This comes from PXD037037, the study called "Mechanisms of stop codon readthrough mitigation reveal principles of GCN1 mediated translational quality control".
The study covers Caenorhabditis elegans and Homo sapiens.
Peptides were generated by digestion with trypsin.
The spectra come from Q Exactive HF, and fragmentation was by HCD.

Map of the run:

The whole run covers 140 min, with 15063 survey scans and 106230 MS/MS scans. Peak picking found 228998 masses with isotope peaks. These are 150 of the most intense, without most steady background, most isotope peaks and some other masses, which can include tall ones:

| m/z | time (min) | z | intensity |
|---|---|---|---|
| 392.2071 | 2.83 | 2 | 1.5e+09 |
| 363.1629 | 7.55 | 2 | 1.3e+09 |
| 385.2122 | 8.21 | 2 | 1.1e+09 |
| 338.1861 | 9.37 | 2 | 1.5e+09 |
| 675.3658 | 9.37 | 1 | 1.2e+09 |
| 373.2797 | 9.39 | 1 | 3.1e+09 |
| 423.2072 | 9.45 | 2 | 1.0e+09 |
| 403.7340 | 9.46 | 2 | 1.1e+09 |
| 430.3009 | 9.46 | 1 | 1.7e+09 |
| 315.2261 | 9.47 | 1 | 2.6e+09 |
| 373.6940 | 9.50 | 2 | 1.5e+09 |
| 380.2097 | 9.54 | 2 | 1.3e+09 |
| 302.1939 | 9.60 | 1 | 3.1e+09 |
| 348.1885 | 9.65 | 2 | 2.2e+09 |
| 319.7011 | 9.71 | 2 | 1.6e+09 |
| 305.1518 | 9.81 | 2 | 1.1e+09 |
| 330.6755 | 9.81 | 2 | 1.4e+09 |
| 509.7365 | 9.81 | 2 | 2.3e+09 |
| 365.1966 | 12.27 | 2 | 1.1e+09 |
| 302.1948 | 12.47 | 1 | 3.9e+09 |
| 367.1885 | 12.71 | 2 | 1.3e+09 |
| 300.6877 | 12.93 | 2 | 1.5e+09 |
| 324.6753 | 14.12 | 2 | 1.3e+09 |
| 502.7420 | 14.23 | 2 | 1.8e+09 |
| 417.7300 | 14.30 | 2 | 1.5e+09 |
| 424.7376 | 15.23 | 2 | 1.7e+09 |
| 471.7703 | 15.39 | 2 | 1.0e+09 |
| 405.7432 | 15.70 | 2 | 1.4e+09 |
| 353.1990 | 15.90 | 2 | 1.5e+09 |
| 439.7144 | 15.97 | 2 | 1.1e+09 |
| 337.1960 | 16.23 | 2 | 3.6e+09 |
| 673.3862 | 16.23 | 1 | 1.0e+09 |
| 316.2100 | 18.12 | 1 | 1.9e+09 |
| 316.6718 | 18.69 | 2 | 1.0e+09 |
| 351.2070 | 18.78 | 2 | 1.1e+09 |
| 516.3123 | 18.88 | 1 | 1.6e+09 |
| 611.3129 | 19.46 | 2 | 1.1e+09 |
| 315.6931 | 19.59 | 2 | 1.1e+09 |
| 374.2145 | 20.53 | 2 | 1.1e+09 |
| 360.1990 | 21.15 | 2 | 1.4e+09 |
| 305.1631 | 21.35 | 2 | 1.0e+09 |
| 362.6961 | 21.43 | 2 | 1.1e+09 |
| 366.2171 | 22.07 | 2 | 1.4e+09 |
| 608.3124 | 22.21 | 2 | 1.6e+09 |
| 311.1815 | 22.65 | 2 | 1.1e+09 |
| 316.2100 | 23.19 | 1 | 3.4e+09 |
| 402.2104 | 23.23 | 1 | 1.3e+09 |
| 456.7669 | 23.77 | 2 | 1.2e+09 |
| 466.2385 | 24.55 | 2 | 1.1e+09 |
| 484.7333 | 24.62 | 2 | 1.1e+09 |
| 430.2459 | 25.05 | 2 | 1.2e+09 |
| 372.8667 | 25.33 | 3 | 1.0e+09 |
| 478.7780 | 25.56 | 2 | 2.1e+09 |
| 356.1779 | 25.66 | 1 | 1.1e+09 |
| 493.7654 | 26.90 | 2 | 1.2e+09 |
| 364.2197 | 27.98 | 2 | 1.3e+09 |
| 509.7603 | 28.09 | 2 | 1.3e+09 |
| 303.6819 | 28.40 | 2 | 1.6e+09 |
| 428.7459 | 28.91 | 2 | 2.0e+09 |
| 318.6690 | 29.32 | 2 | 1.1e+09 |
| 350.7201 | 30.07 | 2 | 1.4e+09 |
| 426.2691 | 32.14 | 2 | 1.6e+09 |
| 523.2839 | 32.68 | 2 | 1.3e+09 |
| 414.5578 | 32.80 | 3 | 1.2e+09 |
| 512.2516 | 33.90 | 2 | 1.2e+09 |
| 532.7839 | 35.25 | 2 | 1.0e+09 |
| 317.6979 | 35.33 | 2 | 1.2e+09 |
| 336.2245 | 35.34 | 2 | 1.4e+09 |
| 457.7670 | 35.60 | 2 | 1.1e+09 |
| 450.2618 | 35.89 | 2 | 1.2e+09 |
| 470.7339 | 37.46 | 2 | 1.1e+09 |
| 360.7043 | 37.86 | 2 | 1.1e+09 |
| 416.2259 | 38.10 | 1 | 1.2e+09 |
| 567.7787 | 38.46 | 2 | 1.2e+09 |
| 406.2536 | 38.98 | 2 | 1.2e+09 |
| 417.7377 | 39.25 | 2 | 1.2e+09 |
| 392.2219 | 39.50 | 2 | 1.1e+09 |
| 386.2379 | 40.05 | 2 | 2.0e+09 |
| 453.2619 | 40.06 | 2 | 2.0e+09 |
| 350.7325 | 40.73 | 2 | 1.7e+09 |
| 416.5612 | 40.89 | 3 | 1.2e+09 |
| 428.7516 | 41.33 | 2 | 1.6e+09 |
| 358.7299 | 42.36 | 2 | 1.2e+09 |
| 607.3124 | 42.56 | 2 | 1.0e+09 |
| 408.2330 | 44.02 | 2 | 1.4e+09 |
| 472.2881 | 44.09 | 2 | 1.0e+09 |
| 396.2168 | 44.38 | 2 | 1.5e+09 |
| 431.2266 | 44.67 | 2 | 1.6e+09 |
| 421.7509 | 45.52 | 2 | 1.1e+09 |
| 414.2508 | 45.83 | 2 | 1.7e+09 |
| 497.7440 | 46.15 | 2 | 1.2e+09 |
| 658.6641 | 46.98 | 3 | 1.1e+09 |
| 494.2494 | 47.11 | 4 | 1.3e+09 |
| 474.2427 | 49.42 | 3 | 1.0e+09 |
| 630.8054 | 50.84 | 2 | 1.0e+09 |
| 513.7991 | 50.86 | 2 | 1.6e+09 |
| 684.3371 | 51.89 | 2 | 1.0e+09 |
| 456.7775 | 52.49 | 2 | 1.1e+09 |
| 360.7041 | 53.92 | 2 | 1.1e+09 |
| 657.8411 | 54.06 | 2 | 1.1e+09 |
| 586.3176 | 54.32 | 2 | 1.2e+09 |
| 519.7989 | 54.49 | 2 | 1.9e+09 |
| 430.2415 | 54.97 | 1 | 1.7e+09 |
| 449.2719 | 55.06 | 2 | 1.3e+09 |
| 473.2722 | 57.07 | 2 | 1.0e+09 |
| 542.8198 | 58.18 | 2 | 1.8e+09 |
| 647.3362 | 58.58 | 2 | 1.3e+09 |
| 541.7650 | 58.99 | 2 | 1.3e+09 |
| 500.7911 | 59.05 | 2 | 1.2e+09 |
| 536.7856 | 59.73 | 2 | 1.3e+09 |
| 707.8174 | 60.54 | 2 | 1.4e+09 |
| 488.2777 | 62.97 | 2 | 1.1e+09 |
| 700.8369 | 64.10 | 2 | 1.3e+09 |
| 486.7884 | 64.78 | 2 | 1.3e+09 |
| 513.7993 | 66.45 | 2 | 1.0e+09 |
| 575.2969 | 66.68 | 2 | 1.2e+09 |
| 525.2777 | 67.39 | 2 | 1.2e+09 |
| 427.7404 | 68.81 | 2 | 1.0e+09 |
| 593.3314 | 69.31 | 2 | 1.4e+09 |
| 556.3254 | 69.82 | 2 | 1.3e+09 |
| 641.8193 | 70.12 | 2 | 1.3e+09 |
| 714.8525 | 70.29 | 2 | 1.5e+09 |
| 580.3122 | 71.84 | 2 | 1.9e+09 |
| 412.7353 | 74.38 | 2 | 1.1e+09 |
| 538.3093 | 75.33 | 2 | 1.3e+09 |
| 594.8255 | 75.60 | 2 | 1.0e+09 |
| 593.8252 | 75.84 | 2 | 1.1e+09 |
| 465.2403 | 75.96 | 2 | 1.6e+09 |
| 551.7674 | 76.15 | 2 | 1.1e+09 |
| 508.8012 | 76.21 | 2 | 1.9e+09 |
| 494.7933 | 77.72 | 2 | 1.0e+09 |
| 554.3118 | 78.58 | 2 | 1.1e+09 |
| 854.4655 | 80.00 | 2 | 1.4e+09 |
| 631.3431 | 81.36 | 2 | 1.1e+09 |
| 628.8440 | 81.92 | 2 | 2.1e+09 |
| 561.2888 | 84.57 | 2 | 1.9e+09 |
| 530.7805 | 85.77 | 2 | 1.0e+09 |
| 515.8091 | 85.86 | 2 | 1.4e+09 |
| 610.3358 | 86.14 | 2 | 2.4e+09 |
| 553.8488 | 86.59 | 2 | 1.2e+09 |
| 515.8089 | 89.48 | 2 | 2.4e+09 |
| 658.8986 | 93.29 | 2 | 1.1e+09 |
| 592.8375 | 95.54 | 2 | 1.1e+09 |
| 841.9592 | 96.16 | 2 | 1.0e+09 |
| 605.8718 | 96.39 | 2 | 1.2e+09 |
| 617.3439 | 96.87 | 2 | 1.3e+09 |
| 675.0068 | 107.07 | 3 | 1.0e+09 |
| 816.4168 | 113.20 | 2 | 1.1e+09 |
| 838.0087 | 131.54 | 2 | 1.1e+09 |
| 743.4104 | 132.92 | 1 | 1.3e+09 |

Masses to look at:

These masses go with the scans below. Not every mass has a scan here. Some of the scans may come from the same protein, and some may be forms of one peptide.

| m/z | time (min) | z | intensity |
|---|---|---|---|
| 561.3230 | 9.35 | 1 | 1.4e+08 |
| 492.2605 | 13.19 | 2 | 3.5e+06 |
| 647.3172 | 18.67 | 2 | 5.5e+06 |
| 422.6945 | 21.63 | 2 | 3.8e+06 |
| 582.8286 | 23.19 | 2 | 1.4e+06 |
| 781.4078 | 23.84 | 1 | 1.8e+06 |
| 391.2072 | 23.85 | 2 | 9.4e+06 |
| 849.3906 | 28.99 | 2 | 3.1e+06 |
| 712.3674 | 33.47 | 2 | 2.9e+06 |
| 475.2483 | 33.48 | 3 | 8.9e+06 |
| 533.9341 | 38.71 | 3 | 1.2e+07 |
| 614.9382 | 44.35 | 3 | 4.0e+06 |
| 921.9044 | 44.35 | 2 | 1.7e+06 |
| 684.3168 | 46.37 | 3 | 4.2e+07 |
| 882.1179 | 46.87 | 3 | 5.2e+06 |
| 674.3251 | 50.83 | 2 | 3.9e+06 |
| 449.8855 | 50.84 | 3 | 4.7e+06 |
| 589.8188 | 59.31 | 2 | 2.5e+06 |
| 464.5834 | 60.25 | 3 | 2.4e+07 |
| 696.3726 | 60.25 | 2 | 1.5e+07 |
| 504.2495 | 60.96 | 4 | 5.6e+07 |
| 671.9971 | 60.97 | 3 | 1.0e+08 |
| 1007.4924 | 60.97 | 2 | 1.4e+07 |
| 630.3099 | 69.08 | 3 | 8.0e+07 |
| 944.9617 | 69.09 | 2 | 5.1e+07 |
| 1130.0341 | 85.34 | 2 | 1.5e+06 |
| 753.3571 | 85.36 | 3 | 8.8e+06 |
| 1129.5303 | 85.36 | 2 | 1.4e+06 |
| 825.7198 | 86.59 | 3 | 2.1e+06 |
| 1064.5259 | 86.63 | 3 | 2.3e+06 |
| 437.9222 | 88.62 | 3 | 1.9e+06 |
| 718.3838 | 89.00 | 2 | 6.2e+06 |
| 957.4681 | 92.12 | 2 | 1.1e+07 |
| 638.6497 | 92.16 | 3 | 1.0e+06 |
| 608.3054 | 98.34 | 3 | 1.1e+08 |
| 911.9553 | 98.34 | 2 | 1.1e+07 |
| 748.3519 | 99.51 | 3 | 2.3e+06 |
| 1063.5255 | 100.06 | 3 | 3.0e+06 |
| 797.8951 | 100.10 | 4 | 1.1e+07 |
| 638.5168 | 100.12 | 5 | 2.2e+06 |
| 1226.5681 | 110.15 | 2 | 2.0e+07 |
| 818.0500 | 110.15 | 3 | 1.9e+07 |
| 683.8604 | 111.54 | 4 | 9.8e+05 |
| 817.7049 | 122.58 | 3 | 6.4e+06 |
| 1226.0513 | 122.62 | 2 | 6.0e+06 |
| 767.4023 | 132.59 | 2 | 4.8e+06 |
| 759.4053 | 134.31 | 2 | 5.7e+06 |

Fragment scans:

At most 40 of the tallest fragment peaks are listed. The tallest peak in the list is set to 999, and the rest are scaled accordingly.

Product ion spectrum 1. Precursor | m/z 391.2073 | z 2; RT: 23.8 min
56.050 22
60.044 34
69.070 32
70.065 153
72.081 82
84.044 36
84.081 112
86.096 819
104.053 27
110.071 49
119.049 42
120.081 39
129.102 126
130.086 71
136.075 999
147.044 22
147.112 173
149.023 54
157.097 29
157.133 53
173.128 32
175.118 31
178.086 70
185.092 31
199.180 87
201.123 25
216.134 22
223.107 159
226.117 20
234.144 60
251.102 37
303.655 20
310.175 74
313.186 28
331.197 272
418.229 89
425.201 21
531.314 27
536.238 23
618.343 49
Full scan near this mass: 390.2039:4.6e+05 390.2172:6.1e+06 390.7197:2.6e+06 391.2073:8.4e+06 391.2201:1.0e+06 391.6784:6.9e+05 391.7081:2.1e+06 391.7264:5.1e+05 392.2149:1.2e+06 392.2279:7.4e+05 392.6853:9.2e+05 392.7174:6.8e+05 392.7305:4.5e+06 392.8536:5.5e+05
Peak identities: [(147.112, "y1+"), (234.144, "y2+"), (331.197, "y3+"), (418.229, "y4+"), (531.314, "y5+"), (618.343, "y6+"), (251.102, "b2+"), (129.102, "y1-H2O+"), (130.086, "y1-NH3+"), (216.134, "y2-H2O+"), (313.186, "y3-H2O+"), (223.107, "a2+"), (157.097, "internal SP-CO"), (173.128, "internal SL-CO"), (185.092, "internal SP"), (201.123, "internal SL"), (60.044, "imm. S"), (70.065, "imm. P"), (84.081, "imm. K-NH3"), (86.096, "imm. L/I"), (136.075, "imm. Y")]
Candidates:
  YSLSPSK (secure)

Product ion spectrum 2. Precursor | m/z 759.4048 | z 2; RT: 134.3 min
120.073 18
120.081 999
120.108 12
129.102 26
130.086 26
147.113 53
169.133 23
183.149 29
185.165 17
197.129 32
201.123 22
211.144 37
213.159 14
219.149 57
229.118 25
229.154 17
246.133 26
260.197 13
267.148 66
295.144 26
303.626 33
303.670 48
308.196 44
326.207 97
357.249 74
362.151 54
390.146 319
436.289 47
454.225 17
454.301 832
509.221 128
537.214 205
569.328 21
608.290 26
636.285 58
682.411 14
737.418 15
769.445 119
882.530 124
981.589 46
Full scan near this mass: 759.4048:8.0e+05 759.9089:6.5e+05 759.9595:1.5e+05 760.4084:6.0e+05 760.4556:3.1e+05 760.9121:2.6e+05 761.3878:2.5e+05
Peak identities: [(147.113, "y1+"), (260.197, "y2+"), (357.249, "y3+"), (454.301, "y4+"), (569.328, "y5+"), (682.411, "y6+"), (769.445, "y7+"), (882.530, "y8+"), (981.589, "y9+"), (390.146, "b3+"), (537.214, "b4+"), (636.285, "b5+"), (129.102, "y1-H2O+"), (130.086, "y1-NH3+"), (436.289, "y4-H2O+"), (362.151, "a3+"), (509.221, "a4+"), (608.290, "a5+"), (183.149, "internal PI-CO"), (185.165, "internal VI-CO"), (201.123, "internal IS"), (211.144, "internal PI"), (213.159, "internal VI"), (229.118, "internal LD"), (267.148, "internal FF-CO"), (295.144, "internal FF"), (308.196, "internal PPI"), (120.081, "imm. F")]
Candidates:
  [Gln->pyro-Glu]-QMFFVISLDPPIK (secure)

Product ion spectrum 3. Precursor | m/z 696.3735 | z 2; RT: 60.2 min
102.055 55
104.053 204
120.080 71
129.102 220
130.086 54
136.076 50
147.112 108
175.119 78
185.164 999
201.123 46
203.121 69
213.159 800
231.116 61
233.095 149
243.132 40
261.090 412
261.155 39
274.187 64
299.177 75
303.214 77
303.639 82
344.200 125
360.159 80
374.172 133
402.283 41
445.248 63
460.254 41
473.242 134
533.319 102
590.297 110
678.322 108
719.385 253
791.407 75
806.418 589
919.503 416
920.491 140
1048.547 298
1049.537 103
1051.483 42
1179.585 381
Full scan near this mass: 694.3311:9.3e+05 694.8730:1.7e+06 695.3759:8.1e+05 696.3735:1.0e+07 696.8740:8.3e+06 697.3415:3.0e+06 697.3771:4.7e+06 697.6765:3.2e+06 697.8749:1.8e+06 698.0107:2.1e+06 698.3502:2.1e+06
Peak identities: [(147.112, "y1+"), (303.214, "y2+"), (402.283, "y3+"), (533.319, "y4+"), (719.385, "y6+"), (806.418, "y7+"), (919.503, "y8+"), (460.254, "y8++"), (1048.547, "y9+"), (1179.585, "y10+"), (590.297, "y10++"), (213.159, "b2+"), (344.200, "b3+"), (473.242, "b4+"), (129.102, "y1-H2O+"), (130.086, "y1-NH3+"), (185.164, "a2+"), (445.248, "a4+"), (201.123, "internal LS"), (203.121, "internal VM-CO"), (231.116, "internal VM"), (233.095, "internal ME-CO"), (243.132, "internal EL"), (261.090, "internal ME"), (360.159, "internal VME"), (374.172, "internal MEL"), (102.055, "imm. E"), (104.053, "imm. M")]
Candidates:
  LVMELSGEMVRK (secure)

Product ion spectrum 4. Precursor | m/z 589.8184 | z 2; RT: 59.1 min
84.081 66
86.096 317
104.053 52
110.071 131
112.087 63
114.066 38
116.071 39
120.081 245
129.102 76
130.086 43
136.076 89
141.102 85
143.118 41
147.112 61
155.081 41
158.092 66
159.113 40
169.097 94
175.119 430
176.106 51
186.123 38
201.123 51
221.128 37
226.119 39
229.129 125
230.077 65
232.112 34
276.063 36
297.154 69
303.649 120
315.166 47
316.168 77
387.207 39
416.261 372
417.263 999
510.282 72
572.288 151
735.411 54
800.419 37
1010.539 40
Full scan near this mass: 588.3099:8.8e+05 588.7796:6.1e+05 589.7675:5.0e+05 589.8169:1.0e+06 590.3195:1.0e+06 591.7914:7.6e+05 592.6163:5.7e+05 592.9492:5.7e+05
Peak identities: [(147.112, "y1+"), (735.411, "y7+"), (1010.539, "y10+"), (169.097, "b2+"), (226.119, "b3+"), (129.102, "y1-H2O+"), (130.086, "y1-NH3+"), (141.102, "a2+"), (84.081, "imm. K-NH3"), (86.096, "imm. L/I"), (110.071, "imm. H"), (120.081, "imm. F")]
Candidates:
  APGFAHLAGLD[Dehydrated]K (outside chance)

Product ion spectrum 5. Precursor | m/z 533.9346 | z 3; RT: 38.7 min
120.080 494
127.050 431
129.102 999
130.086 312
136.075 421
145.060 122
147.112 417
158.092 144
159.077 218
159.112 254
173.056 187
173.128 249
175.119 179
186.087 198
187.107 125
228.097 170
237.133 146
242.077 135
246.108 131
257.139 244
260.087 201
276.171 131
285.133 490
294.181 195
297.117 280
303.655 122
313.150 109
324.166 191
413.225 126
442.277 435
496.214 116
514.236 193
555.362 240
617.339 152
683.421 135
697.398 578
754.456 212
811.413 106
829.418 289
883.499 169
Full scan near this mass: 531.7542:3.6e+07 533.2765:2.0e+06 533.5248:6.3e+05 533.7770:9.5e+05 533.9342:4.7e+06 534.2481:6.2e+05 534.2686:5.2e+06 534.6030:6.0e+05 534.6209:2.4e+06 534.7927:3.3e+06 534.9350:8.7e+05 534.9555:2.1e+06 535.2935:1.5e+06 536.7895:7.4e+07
Peak identities: [(147.112, "y1+"), (294.181, "y2+"), (617.339, "y5+"), (829.418, "y7+"), (173.056, "b2+"), (260.087, "b3+"), (496.214, "b5+"), (129.102, "y1-H2O+"), (130.086, "y1-NH3+"), (276.171, "y2-H2O+"), (811.413, "y7-H2O+"), (242.077, "b3-H2O+"), (145.060, "a2+"), (324.166, "internal SVH"), (120.080, "imm. F")]
Candidates:
  GDSVHFKPDSVHFK (secure)

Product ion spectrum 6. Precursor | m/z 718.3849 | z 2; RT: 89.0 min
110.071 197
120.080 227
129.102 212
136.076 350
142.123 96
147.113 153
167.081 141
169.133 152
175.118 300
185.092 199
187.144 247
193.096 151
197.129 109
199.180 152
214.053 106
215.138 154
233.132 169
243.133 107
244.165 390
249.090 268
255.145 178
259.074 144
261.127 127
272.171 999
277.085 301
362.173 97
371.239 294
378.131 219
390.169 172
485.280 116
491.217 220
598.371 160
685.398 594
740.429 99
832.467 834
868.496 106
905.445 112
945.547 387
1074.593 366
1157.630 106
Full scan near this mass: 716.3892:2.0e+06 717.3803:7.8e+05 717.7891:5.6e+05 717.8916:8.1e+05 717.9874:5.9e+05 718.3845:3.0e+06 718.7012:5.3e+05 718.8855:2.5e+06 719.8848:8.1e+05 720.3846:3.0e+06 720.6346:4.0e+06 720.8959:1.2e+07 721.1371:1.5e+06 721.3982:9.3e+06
Peak identities: [(175.118, "y1+"), (272.171, "y2+"), (371.239, "y3+"), (598.371, "y5+"), (685.398, "y6+"), (832.467, "y7+"), (945.547, "y8+"), (1074.593, "y9+"), (215.138, "b2+"), (362.173, "b3+"), (491.217, "b4+"), (255.145, "y2-NH3+"), (1157.630, "y10-CH4SO+"), (197.129, "b2-H2O+"), (187.144, "a2+"), (243.133, "internal EL"), (249.090, "internal TM[Oxidation]"), (259.074, "internal M[Oxidation]E-H2O"), (277.085, "internal M[Oxidation]E"), (378.131, "internal TM[Oxidation]E"), (390.169, "internal M[Oxidation]EL"), (120.080, "imm. F")]
Candidates:
  ITM[Oxidation]ELFSNIVPR (secure)

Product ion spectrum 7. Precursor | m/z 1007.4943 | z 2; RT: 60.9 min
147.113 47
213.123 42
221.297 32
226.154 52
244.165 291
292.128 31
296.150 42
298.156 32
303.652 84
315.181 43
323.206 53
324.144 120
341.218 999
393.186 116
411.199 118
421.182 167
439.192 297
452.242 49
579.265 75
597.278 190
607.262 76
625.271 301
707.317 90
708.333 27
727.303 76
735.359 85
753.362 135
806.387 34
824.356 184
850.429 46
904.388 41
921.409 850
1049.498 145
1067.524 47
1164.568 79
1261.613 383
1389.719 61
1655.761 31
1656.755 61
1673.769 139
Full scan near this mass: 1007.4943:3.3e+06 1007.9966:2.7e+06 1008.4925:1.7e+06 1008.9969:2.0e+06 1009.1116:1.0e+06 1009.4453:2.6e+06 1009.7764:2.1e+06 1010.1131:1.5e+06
Peak identities: [(147.113, "y1+"), (244.165, "y2+"), (341.218, "y3+"), (1067.524, "y9+"), (1164.568, "y10+"), (1261.613, "y11+"), (1389.719, "y12+"), (439.192, "b4+"), (625.271, "b5+"), (753.362, "b6+"), (850.429, "b7+"), (1673.769, "b14+"), (226.154, "y2-H2O+"), (323.206, "y3-H2O+"), (1049.498, "y9-H2O+"), (421.182, "b4-H2O+"), (607.262, "b5-H2O+"), (735.359, "b6-H2O+"), (1655.761, "b14-H2O+"), (1656.755, "b14-NH3+"), (411.199, "a4+"), (597.278, "a5+"), (296.150, "internal HW-CO"), (315.181, "internal WK"), (324.144, "internal HW"), (452.242, "internal HWK"), (707.317, "internal PPPWND"), (727.303, "internal PWNDVD")]
Candidates:
  ETAHWKPPPWNDVDPPK (secure)

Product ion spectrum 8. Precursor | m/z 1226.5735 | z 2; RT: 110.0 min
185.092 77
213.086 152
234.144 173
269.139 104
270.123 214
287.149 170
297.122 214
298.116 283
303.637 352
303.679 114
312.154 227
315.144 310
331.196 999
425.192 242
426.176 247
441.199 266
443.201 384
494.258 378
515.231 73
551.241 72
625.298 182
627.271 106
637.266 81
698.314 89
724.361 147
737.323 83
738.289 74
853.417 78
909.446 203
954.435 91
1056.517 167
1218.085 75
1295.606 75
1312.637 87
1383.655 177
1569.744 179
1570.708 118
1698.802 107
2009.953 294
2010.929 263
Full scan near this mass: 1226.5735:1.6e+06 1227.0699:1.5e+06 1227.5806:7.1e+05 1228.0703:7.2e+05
Peak identities: [(234.144, "y2+"), (331.196, "y3+"), (494.258, "y4+"), (625.298, "y5+"), (724.361, "y6+"), (909.446, "y9+"), (1056.517, "y10+"), (1312.637, "y12+"), (1383.655, "y13+"), (1569.744, "y14+"), (1698.802, "y15+"), (2009.953, "y18+"), (315.144, "b2+"), (443.201, "b3+"), (1295.606, "y12-NH3+"), (298.116, "b2-NH3+"), (425.192, "b3-H2O+"), (426.176, "b3-NH3+"), (637.266, "b5-H2O+"), (737.323, "b6-NH3+"), (287.149, "a2+"), (185.092, "internal PS"), (213.086, "internal PD"), (312.154, "internal PDV"), (441.199, "internal PDVE"), (627.271, "internal PDVEW"), (698.314, "internal PDVEWA")]
Candidates:
  QWQPDVEWAQQFGGAVMYPSK (secure)

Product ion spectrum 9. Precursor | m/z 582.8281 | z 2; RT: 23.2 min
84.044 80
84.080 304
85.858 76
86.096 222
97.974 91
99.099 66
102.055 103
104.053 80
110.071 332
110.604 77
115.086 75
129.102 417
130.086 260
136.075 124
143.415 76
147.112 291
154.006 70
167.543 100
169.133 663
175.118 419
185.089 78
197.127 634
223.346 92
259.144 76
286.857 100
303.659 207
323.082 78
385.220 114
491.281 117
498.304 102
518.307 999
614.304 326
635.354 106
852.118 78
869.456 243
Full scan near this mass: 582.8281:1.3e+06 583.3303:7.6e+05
Peak identities: [(147.112, "y1+"), (385.220, "y3+"), (498.304, "y4+"), (635.354, "y5+"), (869.456, "y7+"), (197.127, "b2+"), (129.102, "y1-H2O+"), (130.086, "y1-NH3+"), (169.133, "a2+"), (84.080, "imm. K-NH3"), (86.096, "imm. L/I"), (110.071, "imm. H"), (136.075, "imm. Y")]
Candidates:
  VPVYAHITHK (secure)

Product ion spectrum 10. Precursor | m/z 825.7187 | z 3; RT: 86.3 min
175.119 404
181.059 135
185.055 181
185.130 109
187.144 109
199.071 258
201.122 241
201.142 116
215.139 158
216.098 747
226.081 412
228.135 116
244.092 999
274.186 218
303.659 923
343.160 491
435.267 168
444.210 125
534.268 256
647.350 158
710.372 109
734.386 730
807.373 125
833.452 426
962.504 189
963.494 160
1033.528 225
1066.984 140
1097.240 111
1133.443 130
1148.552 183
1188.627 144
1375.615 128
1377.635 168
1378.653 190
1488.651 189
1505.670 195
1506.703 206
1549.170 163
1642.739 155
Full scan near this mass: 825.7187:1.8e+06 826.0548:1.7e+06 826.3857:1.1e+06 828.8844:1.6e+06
Peak identities: [(175.119, "y1+"), (274.186, "y2+"), (534.268, "y4+"), (647.350, "y5+"), (734.386, "y6+"), (833.452, "y7+"), (962.504, "y8+"), (1033.528, "y9+"), (1148.552, "y10+"), (1377.635, "y12+"), (1505.670, "y13+"), (1642.739, "y14+"), (1066.984, "y18++"), (244.092, "b2+"), (343.160, "b3+"), (444.210, "b4+"), (1488.651, "y13-NH3+"), (226.081, "b2-H2O+"), (216.098, "a2+"), (187.144, "internal TL-CO"), (201.122, "internal VT"), (215.139, "internal TL")]
Candidates:
  NEVTLEFHQNDDAEVSLMEVR (secure)

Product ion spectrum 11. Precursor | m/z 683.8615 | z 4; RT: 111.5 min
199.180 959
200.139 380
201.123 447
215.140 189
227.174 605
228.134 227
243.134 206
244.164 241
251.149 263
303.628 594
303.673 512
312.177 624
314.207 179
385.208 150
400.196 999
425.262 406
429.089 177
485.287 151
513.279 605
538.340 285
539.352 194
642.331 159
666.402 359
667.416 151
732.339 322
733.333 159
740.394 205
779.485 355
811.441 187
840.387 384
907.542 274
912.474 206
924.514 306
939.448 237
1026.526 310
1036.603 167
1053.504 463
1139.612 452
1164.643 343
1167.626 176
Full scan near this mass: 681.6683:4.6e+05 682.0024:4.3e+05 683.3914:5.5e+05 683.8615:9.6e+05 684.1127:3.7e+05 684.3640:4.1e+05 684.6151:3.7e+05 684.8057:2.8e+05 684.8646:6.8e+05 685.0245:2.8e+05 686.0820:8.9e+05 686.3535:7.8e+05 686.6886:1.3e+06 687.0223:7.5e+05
Peak identities: [(312.177, "y2+"), (425.262, "y3+"), (538.340, "y4+"), (666.402, "y5+"), (779.485, "y6+"), (907.542, "y7+"), (1164.643, "y9+"), (400.196, "b3+"), (513.279, "b4+"), (840.387, "b7+"), (939.448, "b8+"), (1053.504, "b9+"), (485.287, "a4+")]
Candidates:
  YVHIPDDVNITSTIEQQLQIIHR (secure)
Apparently also in the isolation window: IILNTAVAEFFK, 2+, precursor 683.39. Ions: b2+ 227.174, y6+ 740.394, y8+ 912.474, y9+ 1026.526, y10+ 1139.612

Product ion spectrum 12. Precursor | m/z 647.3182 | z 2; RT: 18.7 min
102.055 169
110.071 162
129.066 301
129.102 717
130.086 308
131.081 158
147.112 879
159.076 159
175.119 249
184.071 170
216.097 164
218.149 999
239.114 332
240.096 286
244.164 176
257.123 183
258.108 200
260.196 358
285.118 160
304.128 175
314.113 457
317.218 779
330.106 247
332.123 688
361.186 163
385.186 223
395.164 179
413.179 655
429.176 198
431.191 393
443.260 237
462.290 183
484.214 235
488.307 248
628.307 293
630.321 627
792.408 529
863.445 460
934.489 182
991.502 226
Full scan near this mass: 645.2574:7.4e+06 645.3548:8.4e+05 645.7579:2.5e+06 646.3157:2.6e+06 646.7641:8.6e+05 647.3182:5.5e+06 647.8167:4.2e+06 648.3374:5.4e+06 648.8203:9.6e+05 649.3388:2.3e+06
Peak identities: [(147.112, "y1+"), (260.196, "y2+"), (462.290, "y4+"), (792.408, "y8+"), (863.445, "y9+"), (934.489, "y10+"), (991.502, "y11+"), (431.191, "b6+"), (129.102, "y1-H2O+"), (130.086, "y1-NH3+"), (184.071, "b3-H2O+"), (285.118, "b4-H2O+"), (413.179, "b6-H2O+"), (484.214, "b7-H2O+"), (216.097, "internal GTG"), (257.123, "internal GAAG")]
Candidates:
  GSGTGAAGASDTTIK (secure)

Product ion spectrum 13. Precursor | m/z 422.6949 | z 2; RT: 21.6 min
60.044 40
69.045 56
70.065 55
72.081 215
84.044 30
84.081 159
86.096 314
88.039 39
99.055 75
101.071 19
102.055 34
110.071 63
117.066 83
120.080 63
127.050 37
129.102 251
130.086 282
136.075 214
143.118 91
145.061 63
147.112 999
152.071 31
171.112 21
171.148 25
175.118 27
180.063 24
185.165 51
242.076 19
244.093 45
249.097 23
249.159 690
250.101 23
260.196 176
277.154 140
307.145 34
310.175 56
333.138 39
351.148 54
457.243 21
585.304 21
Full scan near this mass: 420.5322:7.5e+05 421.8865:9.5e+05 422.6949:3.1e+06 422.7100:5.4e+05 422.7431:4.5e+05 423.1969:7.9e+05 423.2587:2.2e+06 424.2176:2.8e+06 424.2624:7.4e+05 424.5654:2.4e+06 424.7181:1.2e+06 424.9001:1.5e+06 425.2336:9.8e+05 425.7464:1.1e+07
Peak identities: [(147.112, "y1+"), (310.175, "y2+"), (457.243, "y3+"), (145.061, "b2+"), (129.102, "y1-H2O+"), (130.086, "y1-NH3+"), (127.050, "b2-H2O+"), (60.044, "a1+"), (117.066, "a2+"), (244.093, "internal GAD"), (84.081, "imm. K-NH3"), (88.039, "imm. D"), (120.080, "imm. F"), (136.075, "imm. Y")]
Candidates:
  SGADGFYK (probable)

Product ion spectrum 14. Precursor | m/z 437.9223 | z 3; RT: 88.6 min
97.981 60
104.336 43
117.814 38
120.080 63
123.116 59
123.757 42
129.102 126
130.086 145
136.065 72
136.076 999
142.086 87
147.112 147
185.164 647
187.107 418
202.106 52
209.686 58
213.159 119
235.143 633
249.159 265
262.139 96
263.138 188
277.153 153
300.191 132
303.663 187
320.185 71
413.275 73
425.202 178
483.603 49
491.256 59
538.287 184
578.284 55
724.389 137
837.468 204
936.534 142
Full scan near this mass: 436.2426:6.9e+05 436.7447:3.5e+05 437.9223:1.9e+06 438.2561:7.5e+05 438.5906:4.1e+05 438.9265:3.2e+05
Peak identities: [(147.112, "y1+"), (262.139, "y2+"), (425.202, "y3+"), (538.287, "y4+"), (724.389, "y5+"), (837.468, "y6+"), (936.534, "y7+"), (213.159, "b2+"), (129.102, "y1-H2O+"), (130.086, "y1-NH3+"), (185.164, "a2+"), (235.143, "internal YV-CO"), (249.159, "internal LY-CO"), (263.138, "internal YV"), (277.153, "internal LY"), (300.191, "internal LK[Carboxymethyl]"), (413.275, "internal LK[Carboxymethyl]L"), (578.284, "internal K[Carboxymethyl]LYD"), (136.076, "imm. Y")]
Candidates:
  VLYVLK[Carboxymethyl]LYDK (favoured)

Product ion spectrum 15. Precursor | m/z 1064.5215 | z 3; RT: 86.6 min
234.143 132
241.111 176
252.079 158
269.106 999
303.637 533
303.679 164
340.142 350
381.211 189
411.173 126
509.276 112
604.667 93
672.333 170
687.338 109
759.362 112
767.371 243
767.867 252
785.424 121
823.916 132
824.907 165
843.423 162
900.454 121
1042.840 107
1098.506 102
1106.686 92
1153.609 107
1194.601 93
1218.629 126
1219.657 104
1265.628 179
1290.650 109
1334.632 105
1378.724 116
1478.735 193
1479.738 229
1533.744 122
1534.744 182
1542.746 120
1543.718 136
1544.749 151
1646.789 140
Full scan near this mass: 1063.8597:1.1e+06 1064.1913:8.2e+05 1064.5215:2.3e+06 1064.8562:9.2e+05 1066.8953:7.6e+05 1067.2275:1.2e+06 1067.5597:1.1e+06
Peak identities: [(234.143, "y2+"), (381.211, "y3+"), (509.276, "y4+"), (672.333, "y5+"), (785.424, "y6+"), (900.454, "y7+"), (1542.746, "y13+"), (269.106, "b2+"), (340.142, "b3+"), (411.173, "b4+"), (687.338, "b6+"), (843.423, "b7+"), (1153.609, "b11+"), (1290.650, "b12+"), (1533.744, "b14+"), (767.371, "b14++"), (823.916, "b15++"), (1098.506, "y9-CH4SO+"), (241.111, "a2+"), (767.867, "b14++ iso1"), (1534.744, "b14+ iso1")]
Candidates:
  MHAAYIRPGGVHQDLPLGLM[Oxidation]DDIYQFSK picked at isotope +3 (secure)

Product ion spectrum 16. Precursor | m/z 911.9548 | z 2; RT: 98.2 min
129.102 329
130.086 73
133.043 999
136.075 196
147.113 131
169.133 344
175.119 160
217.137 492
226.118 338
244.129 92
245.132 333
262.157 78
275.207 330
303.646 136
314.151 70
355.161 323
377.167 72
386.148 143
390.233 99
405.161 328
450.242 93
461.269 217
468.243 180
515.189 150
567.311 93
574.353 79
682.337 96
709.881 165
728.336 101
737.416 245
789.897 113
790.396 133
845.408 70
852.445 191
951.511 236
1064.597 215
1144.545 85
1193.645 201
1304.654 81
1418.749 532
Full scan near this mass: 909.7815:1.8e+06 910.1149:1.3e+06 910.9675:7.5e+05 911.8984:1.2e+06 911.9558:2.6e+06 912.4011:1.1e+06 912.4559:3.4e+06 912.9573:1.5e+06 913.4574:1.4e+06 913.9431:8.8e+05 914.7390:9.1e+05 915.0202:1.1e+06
Peak identities: [(147.113, "y1+"), (275.207, "y2+"), (390.233, "y3+"), (461.269, "y4+"), (574.353, "y5+"), (737.416, "y6+"), (852.445, "y7+"), (951.511, "y8+"), (1064.597, "y9+"), (1193.645, "y10+"), (1418.749, "y12+"), (709.881, "y12++"), (789.897, "y13++"), (245.132, "b2+"), (405.161, "b3+"), (129.102, "y1-H2O+"), (130.086, "y1-NH3+"), (217.137, "a2+"), (377.167, "a3+"), (226.118, "internal PQ"), (244.129, "internal DK"), (355.161, "internal PQE"), (386.148, "internal C[Carbamidomethyl]PQ"), (468.243, "internal PQEI"), (515.189, "internal C[Carbamidomethyl]PQE"), (567.311, "internal PQEIV"), (682.337, "internal PQEIVD"), (133.043, "imm. C(cam)"), (136.075, "imm. Y"), (790.396, "y13++ iso1")]
Candidates:
  LMC[Carbamidomethyl]PQEIVDYIADKK (secure)

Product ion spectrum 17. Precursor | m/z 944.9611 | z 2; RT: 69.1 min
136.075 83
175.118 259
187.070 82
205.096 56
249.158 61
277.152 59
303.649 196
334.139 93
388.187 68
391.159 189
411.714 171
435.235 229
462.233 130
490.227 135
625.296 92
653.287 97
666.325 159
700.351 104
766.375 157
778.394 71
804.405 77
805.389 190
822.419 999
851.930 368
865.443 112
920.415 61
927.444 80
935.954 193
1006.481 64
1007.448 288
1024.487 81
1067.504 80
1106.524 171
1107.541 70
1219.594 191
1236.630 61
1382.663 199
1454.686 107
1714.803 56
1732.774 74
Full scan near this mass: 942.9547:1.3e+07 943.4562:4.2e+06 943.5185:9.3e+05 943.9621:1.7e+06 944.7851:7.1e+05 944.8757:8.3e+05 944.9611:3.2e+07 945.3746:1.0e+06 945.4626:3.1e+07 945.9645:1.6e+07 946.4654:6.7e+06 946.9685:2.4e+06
Peak identities: [(175.118, "y1+"), (435.235, "y3+"), (822.419, "y7+"), (1024.487, "y9+"), (1236.630, "y11+"), (700.351, "y12++"), (778.394, "y14++"), (851.930, "y15++"), (187.070, "b2+"), (334.139, "b3+"), (391.159, "b4+"), (490.227, "b5+"), (653.287, "b6+"), (766.375, "b7+"), (865.443, "b8+"), (1067.504, "b10+"), (1454.686, "b14+"), (1714.803, "b16+"), (804.405, "y7-H2O+"), (805.389, "y7-NH3+"), (920.415, "y8-NH3+"), (1007.448, "y9-NH3+"), (1219.594, "y11-NH3+"), (1382.663, "y12-NH3+"), (1106.524, "b11-H2O+"), (462.233, "a5+"), (625.296, "a6+"), (935.954, "precursor-H2O++"), (205.096, "internal FG"), (249.158, "internal YL-CO"), (277.152, "internal YL"), (136.075, "imm. Y")]
Candidates:
  GEFGVYLVSDGSSRPYR (secure)

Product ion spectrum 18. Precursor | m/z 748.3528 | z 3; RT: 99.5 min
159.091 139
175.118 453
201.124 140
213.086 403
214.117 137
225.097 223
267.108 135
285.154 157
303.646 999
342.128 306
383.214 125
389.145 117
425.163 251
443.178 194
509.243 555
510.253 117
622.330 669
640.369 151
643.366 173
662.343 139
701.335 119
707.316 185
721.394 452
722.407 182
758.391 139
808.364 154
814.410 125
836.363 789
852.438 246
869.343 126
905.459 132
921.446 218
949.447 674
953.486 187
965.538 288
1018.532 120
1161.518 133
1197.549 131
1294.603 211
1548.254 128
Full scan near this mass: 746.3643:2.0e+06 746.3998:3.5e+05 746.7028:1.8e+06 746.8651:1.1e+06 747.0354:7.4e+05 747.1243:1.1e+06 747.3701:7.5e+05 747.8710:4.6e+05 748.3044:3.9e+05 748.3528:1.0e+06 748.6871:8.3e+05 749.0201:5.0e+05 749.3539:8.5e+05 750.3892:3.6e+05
Peak identities: none
Candidates: no reliable match

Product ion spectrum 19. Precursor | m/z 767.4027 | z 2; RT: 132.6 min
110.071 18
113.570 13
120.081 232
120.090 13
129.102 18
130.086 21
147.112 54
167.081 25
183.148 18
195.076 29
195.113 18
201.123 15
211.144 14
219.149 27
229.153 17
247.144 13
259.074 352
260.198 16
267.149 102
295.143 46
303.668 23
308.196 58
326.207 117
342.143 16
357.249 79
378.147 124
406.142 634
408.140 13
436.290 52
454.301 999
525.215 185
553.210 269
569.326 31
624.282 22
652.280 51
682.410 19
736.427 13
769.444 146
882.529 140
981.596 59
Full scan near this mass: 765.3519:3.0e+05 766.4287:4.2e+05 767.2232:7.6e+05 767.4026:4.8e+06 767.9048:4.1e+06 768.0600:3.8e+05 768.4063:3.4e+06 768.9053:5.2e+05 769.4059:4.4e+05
Against scan 2, this peptide measures about 16.00 Da heavier. The peaks in common include that scan's y2+, y3+, y4+, y5+, y6+, y7+, y8+ and y9+. Shifted by that mass: that scan's b3+ to 406.142, b4+ to 553.210, b5+ to 652.280.
Peak identities: [(147.112, "y1+"), (260.198, "y2+"), (357.249, "y3+"), (454.301, "y4+"), (569.326, "y5+"), (682.410, "y6+"), (769.444, "y7+"), (882.529, "y8+"), (981.596, "y9+"), (259.074, "b2+"), (406.142, "b3+"), (553.210, "b4+"), (652.280, "b5+"), (129.102, "y1-H2O+"), (130.086, "y1-NH3+"), (436.290, "y4-H2O+"), (195.076, "b2-CH4SO+"), (342.143, "b3-CH4SO+"), (378.147, "a3+"), (525.215, "a4+"), (624.282, "a5+"), (183.148, "internal PI-CO"), (195.113, "internal PP"), (201.123, "internal IS"), (211.144, "internal PI"), (219.149, "internal FV-CO"), (247.144, "internal FV"), (267.149, "internal FF-CO"), (295.143, "internal FF"), (308.196, "internal PPI"), (120.081, "imm. F")]
Candidates:
  [Gln->pyro-Glu]-QM[Oxidation]FFVISLDPPIK (secure)

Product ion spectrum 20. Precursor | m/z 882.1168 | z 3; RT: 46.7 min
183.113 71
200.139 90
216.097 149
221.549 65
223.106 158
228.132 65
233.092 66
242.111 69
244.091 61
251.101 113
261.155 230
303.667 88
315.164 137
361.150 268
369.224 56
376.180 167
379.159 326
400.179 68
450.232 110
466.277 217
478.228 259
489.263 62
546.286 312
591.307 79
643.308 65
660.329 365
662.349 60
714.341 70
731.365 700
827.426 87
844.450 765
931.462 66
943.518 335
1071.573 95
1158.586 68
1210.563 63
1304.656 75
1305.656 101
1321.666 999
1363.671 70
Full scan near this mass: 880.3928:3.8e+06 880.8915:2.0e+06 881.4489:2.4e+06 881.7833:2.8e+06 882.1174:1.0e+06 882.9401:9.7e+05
Peak identities: none
Candidates: none found

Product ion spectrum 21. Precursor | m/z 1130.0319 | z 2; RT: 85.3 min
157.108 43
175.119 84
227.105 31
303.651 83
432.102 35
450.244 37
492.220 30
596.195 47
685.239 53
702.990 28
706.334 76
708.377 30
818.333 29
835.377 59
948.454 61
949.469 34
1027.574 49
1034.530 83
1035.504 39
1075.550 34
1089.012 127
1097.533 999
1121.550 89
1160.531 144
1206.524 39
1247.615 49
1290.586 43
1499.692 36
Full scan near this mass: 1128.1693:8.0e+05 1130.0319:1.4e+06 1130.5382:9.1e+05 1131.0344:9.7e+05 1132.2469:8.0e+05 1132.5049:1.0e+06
Peak identities: [(175.119, "y1+"), (706.334, "b5+"), (835.377, "b6+"), (948.454, "b7+"), (1160.531, "b9+"), (157.108, "y1-H2O+"), (492.220, "y4-NH3+"), (1034.530, "y9-CH4SO+"), (1097.533, "precursor-CH4SO++")]
Candidates:
  RC[Carbamidomethyl]FIEEIPDETM[Oxidation]VIGNYR picked at isotope +1 (probable)

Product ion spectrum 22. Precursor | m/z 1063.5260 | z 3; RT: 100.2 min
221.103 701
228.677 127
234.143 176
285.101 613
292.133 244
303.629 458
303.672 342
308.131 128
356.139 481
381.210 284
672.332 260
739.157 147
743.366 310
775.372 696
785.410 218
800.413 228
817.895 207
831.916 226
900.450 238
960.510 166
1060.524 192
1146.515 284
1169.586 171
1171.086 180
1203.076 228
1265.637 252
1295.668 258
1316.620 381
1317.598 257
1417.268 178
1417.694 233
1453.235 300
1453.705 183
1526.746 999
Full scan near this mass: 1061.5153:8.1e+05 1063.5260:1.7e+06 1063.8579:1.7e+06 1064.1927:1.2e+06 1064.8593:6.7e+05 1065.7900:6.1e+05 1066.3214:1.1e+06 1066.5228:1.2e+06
Peak identities: [(234.143, "y2+"), (381.210, "y3+"), (672.332, "y5+"), (785.410, "y6+"), (900.450, "y7+"), (1146.515, "y9+"), (1316.620, "y11+"), (1526.746, "y13+"), (285.101, "b2+"), (356.139, "b3+"), (1169.586, "b11+"), (775.372, "b14++"), (831.916, "b15++"), (221.103, "b2-CH4SO+"), (1417.694, "b13-NH3+")]
Candidates:
  M[Oxidation]HAAYIRPGGVHQDLPLGLMDDIYQFSK (probable)

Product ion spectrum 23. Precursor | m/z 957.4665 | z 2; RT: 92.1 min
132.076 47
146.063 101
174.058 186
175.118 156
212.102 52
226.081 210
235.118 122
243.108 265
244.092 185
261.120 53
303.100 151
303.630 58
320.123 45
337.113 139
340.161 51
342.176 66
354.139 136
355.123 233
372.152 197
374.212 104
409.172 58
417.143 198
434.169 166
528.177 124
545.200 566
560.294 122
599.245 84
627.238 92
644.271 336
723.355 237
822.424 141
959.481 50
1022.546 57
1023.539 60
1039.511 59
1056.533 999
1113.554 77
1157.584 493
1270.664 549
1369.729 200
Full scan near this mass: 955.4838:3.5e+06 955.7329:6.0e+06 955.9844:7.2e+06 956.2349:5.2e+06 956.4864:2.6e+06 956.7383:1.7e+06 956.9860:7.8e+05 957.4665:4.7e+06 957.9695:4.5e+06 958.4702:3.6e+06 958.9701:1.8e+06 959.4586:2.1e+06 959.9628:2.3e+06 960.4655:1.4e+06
Peak identities: [(175.118, "y1+"), (374.212, "y3+"), (560.294, "y4+"), (723.355, "y5+"), (822.424, "y6+"), (959.481, "y7+"), (1056.533, "y8+"), (1157.584, "y9+"), (1270.664, "y10+"), (1369.729, "y11+"), (174.058, "b1+"), (303.100, "b2+"), (417.143, "b3+"), (545.200, "b4+"), (644.271, "b5+"), (1039.511, "y8-NH3+"), (528.177, "b4-NH3+"), (627.238, "b5-NH3+"), (146.063, "a1+"), (226.081, "internal EN-H2O"), (235.118, "internal PH"), (243.108, "internal NQ"), (244.092, "internal EN"), (342.176, "internal NQV"), (354.139, "internal ENQ-H2O"), (372.152, "internal ENQ")]
Candidates:
  [Acetyl]-MENQVLTPHVYWAQR (secure)

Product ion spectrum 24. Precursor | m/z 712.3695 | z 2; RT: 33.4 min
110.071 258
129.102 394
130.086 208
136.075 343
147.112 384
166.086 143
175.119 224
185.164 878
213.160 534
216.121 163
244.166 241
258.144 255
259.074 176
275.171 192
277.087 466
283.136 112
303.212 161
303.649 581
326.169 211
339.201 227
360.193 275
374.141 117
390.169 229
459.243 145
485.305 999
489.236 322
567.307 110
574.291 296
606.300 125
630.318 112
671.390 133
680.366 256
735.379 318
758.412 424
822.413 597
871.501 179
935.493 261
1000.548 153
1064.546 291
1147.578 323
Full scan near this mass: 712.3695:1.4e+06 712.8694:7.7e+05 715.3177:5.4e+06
Relative to scan 3, the neutral mass is about 31.99 Da heavier. The peaks in common include that scan's b2+, y1+ and y2+.
Peak identities: [(147.112, "y1+"), (303.212, "y2+"), (735.379, "y6+"), (822.413, "y7+"), (935.493, "y8+"), (1064.546, "y9+"), (213.160, "b2+"), (360.193, "b3+"), (489.236, "b4+"), (129.102, "y1-H2O+"), (130.086, "y1-NH3+"), (758.412, "y7-CH4SO+"), (871.501, "y8-CH4SO+"), (459.243, "y8-H2O++"), (1147.578, "y10-CH4SO+"), (185.164, "a2+"), (680.366, "precursor-CH4SO++"), (258.144, "internal LSG"), (390.169, "internal M[Oxidation]EL")]
Candidates:
  LVM[Oxidation]ELSGEM[Oxidation]VRK (secure)

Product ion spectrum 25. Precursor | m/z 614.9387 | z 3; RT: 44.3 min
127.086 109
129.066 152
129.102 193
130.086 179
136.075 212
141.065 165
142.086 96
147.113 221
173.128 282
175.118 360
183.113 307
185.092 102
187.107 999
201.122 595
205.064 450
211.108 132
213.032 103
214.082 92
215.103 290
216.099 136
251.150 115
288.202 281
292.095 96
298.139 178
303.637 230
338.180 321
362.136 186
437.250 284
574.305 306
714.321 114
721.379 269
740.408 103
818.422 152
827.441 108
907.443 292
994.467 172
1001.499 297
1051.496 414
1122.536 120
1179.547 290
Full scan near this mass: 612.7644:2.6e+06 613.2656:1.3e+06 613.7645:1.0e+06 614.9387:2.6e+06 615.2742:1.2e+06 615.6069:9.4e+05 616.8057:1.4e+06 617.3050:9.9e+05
Peak identities: [(175.118, "y1+"), (338.180, "y2+"), (437.250, "y3+"), (574.305, "y4+"), (721.379, "y5+"), (907.443, "y7+"), (994.467, "y8+"), (1051.496, "y9+"), (1122.536, "y10+"), (1179.547, "y11+"), (215.103, "b2+"), (362.136, "b3+"), (298.139, "b3-CH4SO+"), (187.107, "a2+"), (129.066, "internal AG"), (205.064, "internal M[Oxidation]G"), (216.099, "internal SAG"), (292.095, "internal M[Oxidation]GS"), (136.075, "imm. Y")]
Candidates:
  DVM[Oxidation]GSSAGAGSGEFHVYR (secure)

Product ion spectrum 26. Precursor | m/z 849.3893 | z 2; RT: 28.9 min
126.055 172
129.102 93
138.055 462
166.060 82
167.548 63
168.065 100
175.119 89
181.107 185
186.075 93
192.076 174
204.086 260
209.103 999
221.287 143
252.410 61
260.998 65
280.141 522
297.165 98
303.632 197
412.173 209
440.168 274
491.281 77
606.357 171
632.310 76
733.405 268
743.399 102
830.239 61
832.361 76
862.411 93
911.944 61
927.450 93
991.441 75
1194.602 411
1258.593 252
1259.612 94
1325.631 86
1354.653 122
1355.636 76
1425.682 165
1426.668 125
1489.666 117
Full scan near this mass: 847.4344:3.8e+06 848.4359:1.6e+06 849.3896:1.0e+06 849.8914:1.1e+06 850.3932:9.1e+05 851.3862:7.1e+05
Peak identities: [(175.119, "y1+"), (632.310, "y5+"), (862.411, "y7+"), (991.441, "y8+"), (1258.593, "y11+"), (1489.666, "y13+"), (209.103, "b2+"), (280.141, "b3+"), (440.168, "b4+"), (927.450, "y8-CH4SO+"), (1194.602, "y11-CH4SO+"), (181.107, "a2+"), (412.173, "a4+")]
Candidates:
  AHAC[Carbamidomethyl]PAVEETPM[Oxidation]NVR (secure)

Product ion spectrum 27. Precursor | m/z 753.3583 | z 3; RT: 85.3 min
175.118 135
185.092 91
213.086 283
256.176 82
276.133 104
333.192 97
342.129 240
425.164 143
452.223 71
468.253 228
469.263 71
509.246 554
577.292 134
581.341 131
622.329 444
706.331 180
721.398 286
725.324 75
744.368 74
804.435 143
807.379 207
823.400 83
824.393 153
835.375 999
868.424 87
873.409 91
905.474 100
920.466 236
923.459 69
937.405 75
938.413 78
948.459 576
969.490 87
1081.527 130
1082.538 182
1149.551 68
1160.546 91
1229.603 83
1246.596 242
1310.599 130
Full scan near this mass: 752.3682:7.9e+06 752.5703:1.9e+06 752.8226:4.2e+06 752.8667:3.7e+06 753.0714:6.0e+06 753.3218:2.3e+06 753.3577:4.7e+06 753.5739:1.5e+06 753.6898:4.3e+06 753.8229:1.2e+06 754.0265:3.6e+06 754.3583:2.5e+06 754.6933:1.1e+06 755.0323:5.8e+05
Peak identities: [(175.118, "y1+"), (452.223, "y3+"), (509.246, "y4+"), (622.329, "y5+"), (721.398, "y6+"), (868.424, "y7+"), (969.490, "y8+"), (1310.599, "y11+"), (577.292, "b4+"), (706.331, "b5+"), (835.375, "b6+"), (948.459, "b7+"), (1160.546, "b9+"), (804.435, "y7-CH4SO+"), (1149.551, "y10-CH4SO+"), (1246.596, "y11-CH4SO+"), (807.379, "a6+"), (920.466, "a7+"), (185.092, "internal PD-CO"), (213.086, "internal PD"), (342.129, "internal PDE")]
Candidates:
  RC[Carbamidomethyl]FIEEIPDETM[Oxidation]VIGNYR (secure)

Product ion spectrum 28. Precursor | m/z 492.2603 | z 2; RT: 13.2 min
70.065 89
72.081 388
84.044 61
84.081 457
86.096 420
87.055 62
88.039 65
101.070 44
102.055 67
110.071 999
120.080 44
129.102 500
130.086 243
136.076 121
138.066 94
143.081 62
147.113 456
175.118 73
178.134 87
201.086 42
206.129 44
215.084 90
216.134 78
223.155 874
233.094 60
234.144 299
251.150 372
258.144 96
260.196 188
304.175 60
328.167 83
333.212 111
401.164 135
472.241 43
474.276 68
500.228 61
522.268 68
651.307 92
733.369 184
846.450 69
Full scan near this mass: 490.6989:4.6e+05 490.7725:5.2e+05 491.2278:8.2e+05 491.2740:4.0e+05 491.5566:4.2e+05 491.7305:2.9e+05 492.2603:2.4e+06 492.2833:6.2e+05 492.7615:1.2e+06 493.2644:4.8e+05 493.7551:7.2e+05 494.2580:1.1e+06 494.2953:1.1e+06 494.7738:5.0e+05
Peak identities: [(147.113, "y1+"), (234.144, "y2+"), (333.212, "y3+"), (733.369, "y7+"), (846.450, "y8+"), (251.150, "b2+"), (522.268, "b5+"), (651.307, "b6+"), (129.102, "y1-H2O+"), (130.086, "y1-NH3+"), (216.134, "y2-H2O+"), (304.175, "b3-H2O+"), (223.155, "a2+"), (143.081, "internal AA"), (201.086, "internal AE"), (401.164, "internal AAEE"), (72.081, "imm. V"), (84.044, "imm. E-H2O"), (84.081, "imm. K-NH3"), (86.096, "imm. L/I"), (102.055, "imm. E"), (110.071, "imm. H")]
Candidates:
  HIAAEEVSK (secure)

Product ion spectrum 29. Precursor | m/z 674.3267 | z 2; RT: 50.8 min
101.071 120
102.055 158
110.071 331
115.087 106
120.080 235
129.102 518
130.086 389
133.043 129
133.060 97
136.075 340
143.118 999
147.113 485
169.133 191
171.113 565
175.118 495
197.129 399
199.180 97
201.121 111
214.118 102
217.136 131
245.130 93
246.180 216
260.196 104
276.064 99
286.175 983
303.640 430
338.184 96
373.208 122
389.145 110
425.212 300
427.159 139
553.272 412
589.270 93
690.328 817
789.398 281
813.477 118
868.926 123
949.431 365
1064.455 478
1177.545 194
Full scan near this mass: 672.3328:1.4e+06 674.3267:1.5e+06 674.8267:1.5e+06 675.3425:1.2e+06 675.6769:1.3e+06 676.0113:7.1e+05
Peak identities: [(175.118, "y1+"), (338.184, "y2+"), (425.212, "y3+"), (553.272, "y4+"), (690.328, "y5+"), (789.398, "y6+"), (949.431, "y7+"), (1064.455, "y8+"), (1177.545, "y9+"), (589.270, "y9++"), (171.113, "b2+"), (143.118, "a2+"), (276.064, "internal DC[Carbamidomethyl]"), (389.145, "internal LDC[Carbamidomethyl]"), (101.071, "imm. Q"), (110.071, "imm. H"), (133.043, "imm. C(cam)"), (136.075, "imm. Y")]
Candidates:
  GILDC[Carbamidomethyl]VHQSYR (secure)

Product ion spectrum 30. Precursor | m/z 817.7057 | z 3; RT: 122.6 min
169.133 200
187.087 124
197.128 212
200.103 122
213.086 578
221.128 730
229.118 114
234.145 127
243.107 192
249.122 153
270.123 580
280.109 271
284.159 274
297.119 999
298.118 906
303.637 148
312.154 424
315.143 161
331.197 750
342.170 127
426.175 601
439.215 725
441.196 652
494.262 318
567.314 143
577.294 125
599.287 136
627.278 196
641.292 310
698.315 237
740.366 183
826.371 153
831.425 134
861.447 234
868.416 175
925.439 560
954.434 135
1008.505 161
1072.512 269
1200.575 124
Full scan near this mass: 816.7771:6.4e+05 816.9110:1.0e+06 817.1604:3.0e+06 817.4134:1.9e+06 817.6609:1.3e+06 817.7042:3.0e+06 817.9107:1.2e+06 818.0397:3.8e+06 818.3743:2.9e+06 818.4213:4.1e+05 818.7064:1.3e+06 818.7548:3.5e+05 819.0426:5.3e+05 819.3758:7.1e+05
Compared with scan 8, this peptide measures about 1.04 Da lighter. The peaks in common include that scan's y2+, y3+ and y4+.
Peak identities: [(234.145, "y2+"), (331.197, "y3+"), (494.262, "y4+"), (641.292, "y5+"), (740.366, "y6+"), (868.416, "y8+"), (925.439, "y9+"), (1072.512, "y10+"), (1200.575, "y11+"), (298.118, "b2+"), (426.175, "b3+"), (577.294, "y5-CH4SO+"), (861.447, "y9-CH4SO+"), (280.109, "b2-H2O+"), (270.123, "a2+"), (200.103, "internal AQ"), (213.086, "internal PD"), (229.118, "internal VE"), (312.154, "internal PDV"), (315.143, "internal WQ"), (441.196, "internal PDVE"), (627.278, "internal PDVEW"), (698.315, "internal PDVEWA")]
Candidates:
  [Gln->pyro-Glu]-QWQPDVEWAQQFGGAVM[Oxidation]YPSK (secure)

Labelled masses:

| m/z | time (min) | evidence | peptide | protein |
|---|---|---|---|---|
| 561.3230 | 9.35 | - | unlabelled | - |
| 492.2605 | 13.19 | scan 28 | HIAAEEVSK | MCM3AP |
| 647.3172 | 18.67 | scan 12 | GSGTGAAGASDTTIK | RANBP2 (or a close relative) |
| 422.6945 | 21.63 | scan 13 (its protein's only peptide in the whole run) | SGADGFYK | C33F10.14 (rests on one peptide) |
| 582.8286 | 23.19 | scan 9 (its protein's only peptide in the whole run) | VPVYAHITHK | DCAF12 (rests on one peptide) |
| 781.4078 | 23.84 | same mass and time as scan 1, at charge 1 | YSLSPSK | RANBP2 (or a close relative) |
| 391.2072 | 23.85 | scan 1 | YSLSPSK | RANBP2 (or a close relative) |
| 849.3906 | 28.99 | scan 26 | AHAC[Carbamidomethyl]PAVEETPM[Oxidation]NVR | GPR50 |
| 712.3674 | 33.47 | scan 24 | LVM[Oxidation]ELSGEM[Oxidation]VRK | NDUFS2 |
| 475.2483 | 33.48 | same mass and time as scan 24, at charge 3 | LVM[Oxidation]ELSGEM[Oxidation]VRK | NDUFS2 |
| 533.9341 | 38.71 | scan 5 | GDSVHFKPDSVHFK | GPR50 |
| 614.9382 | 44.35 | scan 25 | DVM[Oxidation]GSSAGAGSGEFHVYR | PRKRIP1 |
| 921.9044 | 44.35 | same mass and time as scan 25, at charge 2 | DVM[Oxidation]GSSAGAGSGEFHVYR | PRKRIP1 |
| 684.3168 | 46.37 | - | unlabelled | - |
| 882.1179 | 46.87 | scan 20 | unlabelled | - |
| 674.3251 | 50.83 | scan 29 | GILDC[Carbamidomethyl]VHQSYR | SLC25A29 |
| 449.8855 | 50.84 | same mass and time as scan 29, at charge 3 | GILDC[Carbamidomethyl]VHQSYR | SLC25A29 |
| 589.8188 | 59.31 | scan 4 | APGFAHLAGLD[Dehydrated]K (only a guess) | NDUFS2, if the peptide is right |
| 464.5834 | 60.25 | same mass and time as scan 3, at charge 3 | LVMELSGEMVRK | NDUFS2 |
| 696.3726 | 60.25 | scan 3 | LVMELSGEMVRK | NDUFS2 |
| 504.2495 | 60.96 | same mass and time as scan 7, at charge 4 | ETAHWKPPPWNDVDPPK | NDUFS2 |
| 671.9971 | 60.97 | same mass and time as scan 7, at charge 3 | ETAHWKPPPWNDVDPPK | NDUFS2 |
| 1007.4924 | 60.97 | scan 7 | ETAHWKPPPWNDVDPPK | NDUFS2 |
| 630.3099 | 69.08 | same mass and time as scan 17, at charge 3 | GEFGVYLVSDGSSRPYR | NDUFS2 |
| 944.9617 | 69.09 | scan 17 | GEFGVYLVSDGSSRPYR | NDUFS2 |
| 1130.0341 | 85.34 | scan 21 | RC[Carbamidomethyl]FIEEIPDETM[Oxidation]VIGNYR picked at isotope +1 | TMED4 |
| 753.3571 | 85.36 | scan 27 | RC[Carbamidomethyl]FIEEIPDETM[Oxidation]VIGNYR | TMED4 |
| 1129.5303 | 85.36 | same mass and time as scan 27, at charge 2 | RC[Carbamidomethyl]FIEEIPDETM[Oxidation]VIGNYR | TMED4 |
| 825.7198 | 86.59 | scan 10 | NEVTLEFHQNDDAEVSLMEVR | SSRP1 |
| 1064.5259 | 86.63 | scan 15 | MHAAYIRPGGVHQDLPLGLM[Oxidation]DDIYQFSK picked at isotope +3 | NDUFS2 |
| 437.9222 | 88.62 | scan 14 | VLYVLK[Carboxymethyl]LYDK (uncertain) | NDUFAB1, if the peptide is right |
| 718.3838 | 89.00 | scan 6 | ITM[Oxidation]ELFSNIVPR | RANBP2 |
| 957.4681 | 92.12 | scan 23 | [Acetyl]-MENQVLTPHVYWAQR | HACD3 |
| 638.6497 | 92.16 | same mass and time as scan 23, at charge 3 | [Acetyl]-MENQVLTPHVYWAQR | HACD3 |
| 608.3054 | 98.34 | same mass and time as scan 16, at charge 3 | LMC[Carbamidomethyl]PQEIVDYIADKK | NDUFAB1 |
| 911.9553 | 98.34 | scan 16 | LMC[Carbamidomethyl]PQEIVDYIADKK | NDUFAB1 |
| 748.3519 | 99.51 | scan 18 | unlabelled | - |
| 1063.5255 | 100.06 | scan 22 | M[Oxidation]HAAYIRPGGVHQDLPLGLMDDIYQFSK | NDUFS2 |
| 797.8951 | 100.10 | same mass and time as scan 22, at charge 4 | M[Oxidation]HAAYIRPGGVHQDLPLGLMDDIYQFSK | NDUFS2 |
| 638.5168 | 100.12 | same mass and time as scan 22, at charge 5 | M[Oxidation]HAAYIRPGGVHQDLPLGLMDDIYQFSK | NDUFS2 |
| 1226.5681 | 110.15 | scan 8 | QWQPDVEWAQQFGGAVMYPSK | NDUFS2 |
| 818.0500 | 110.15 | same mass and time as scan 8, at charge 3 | QWQPDVEWAQQFGGAVMYPSK | NDUFS2 |
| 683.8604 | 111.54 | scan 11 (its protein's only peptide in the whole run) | YVHIPDDVNITSTIEQQLQIIHR | LSM10 (rests on one peptide) |
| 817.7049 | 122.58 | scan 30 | [Gln->pyro-Glu]-QWQPDVEWAQQFGGAVM[Oxidation]YPSK | NDUFS2 |
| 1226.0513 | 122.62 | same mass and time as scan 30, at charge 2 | [Gln->pyro-Glu]-QWQPDVEWAQQFGGAVM[Oxidation]YPSK | NDUFS2 |
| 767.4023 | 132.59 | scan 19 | [Gln->pyro-Glu]-QM[Oxidation]FFVISLDPPIK | SSRP1 |
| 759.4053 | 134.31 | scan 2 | [Gln->pyro-Glu]-QMFFVISLDPPIK | SSRP1 |

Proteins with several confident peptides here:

- Scans 1, 6 and 12: 3 peptides of E3 SUMO-protein ligase RanBP2 (RANBP2, P49792, Homo sapiens). These scans cover residues 785-791, 2198-2212 and 3080-3091 of its 3224 residues. 2 of the peptides could also come from a close relative.
- Scans 2, 10 and 19: 2 peptides of FACT complex subunit SSRP1 (SSRP1, Q08945, Homo sapiens). These scans cover residues 144-164 and 252-264 of its 709 residues.
- Scans 3, 7, 8, 15, 17, 22, 24 and 30: 5 peptides of NADH dehydrogenase [ubiquinone] iron-sulfur protein 2, mitochondrial (NDUFS2, O75306, Homo sapiens). These scans cover residues 36-73, 97-108, 222-249 and 405-421 of its 463 residues. Scan 4 may belong here too.
- Scans 5 and 26: 2 peptides of Melatonin-related receptor (GPR50, Q13585, Homo sapiens). These scans cover residues 352-366 and 455-468 of its 617 residues.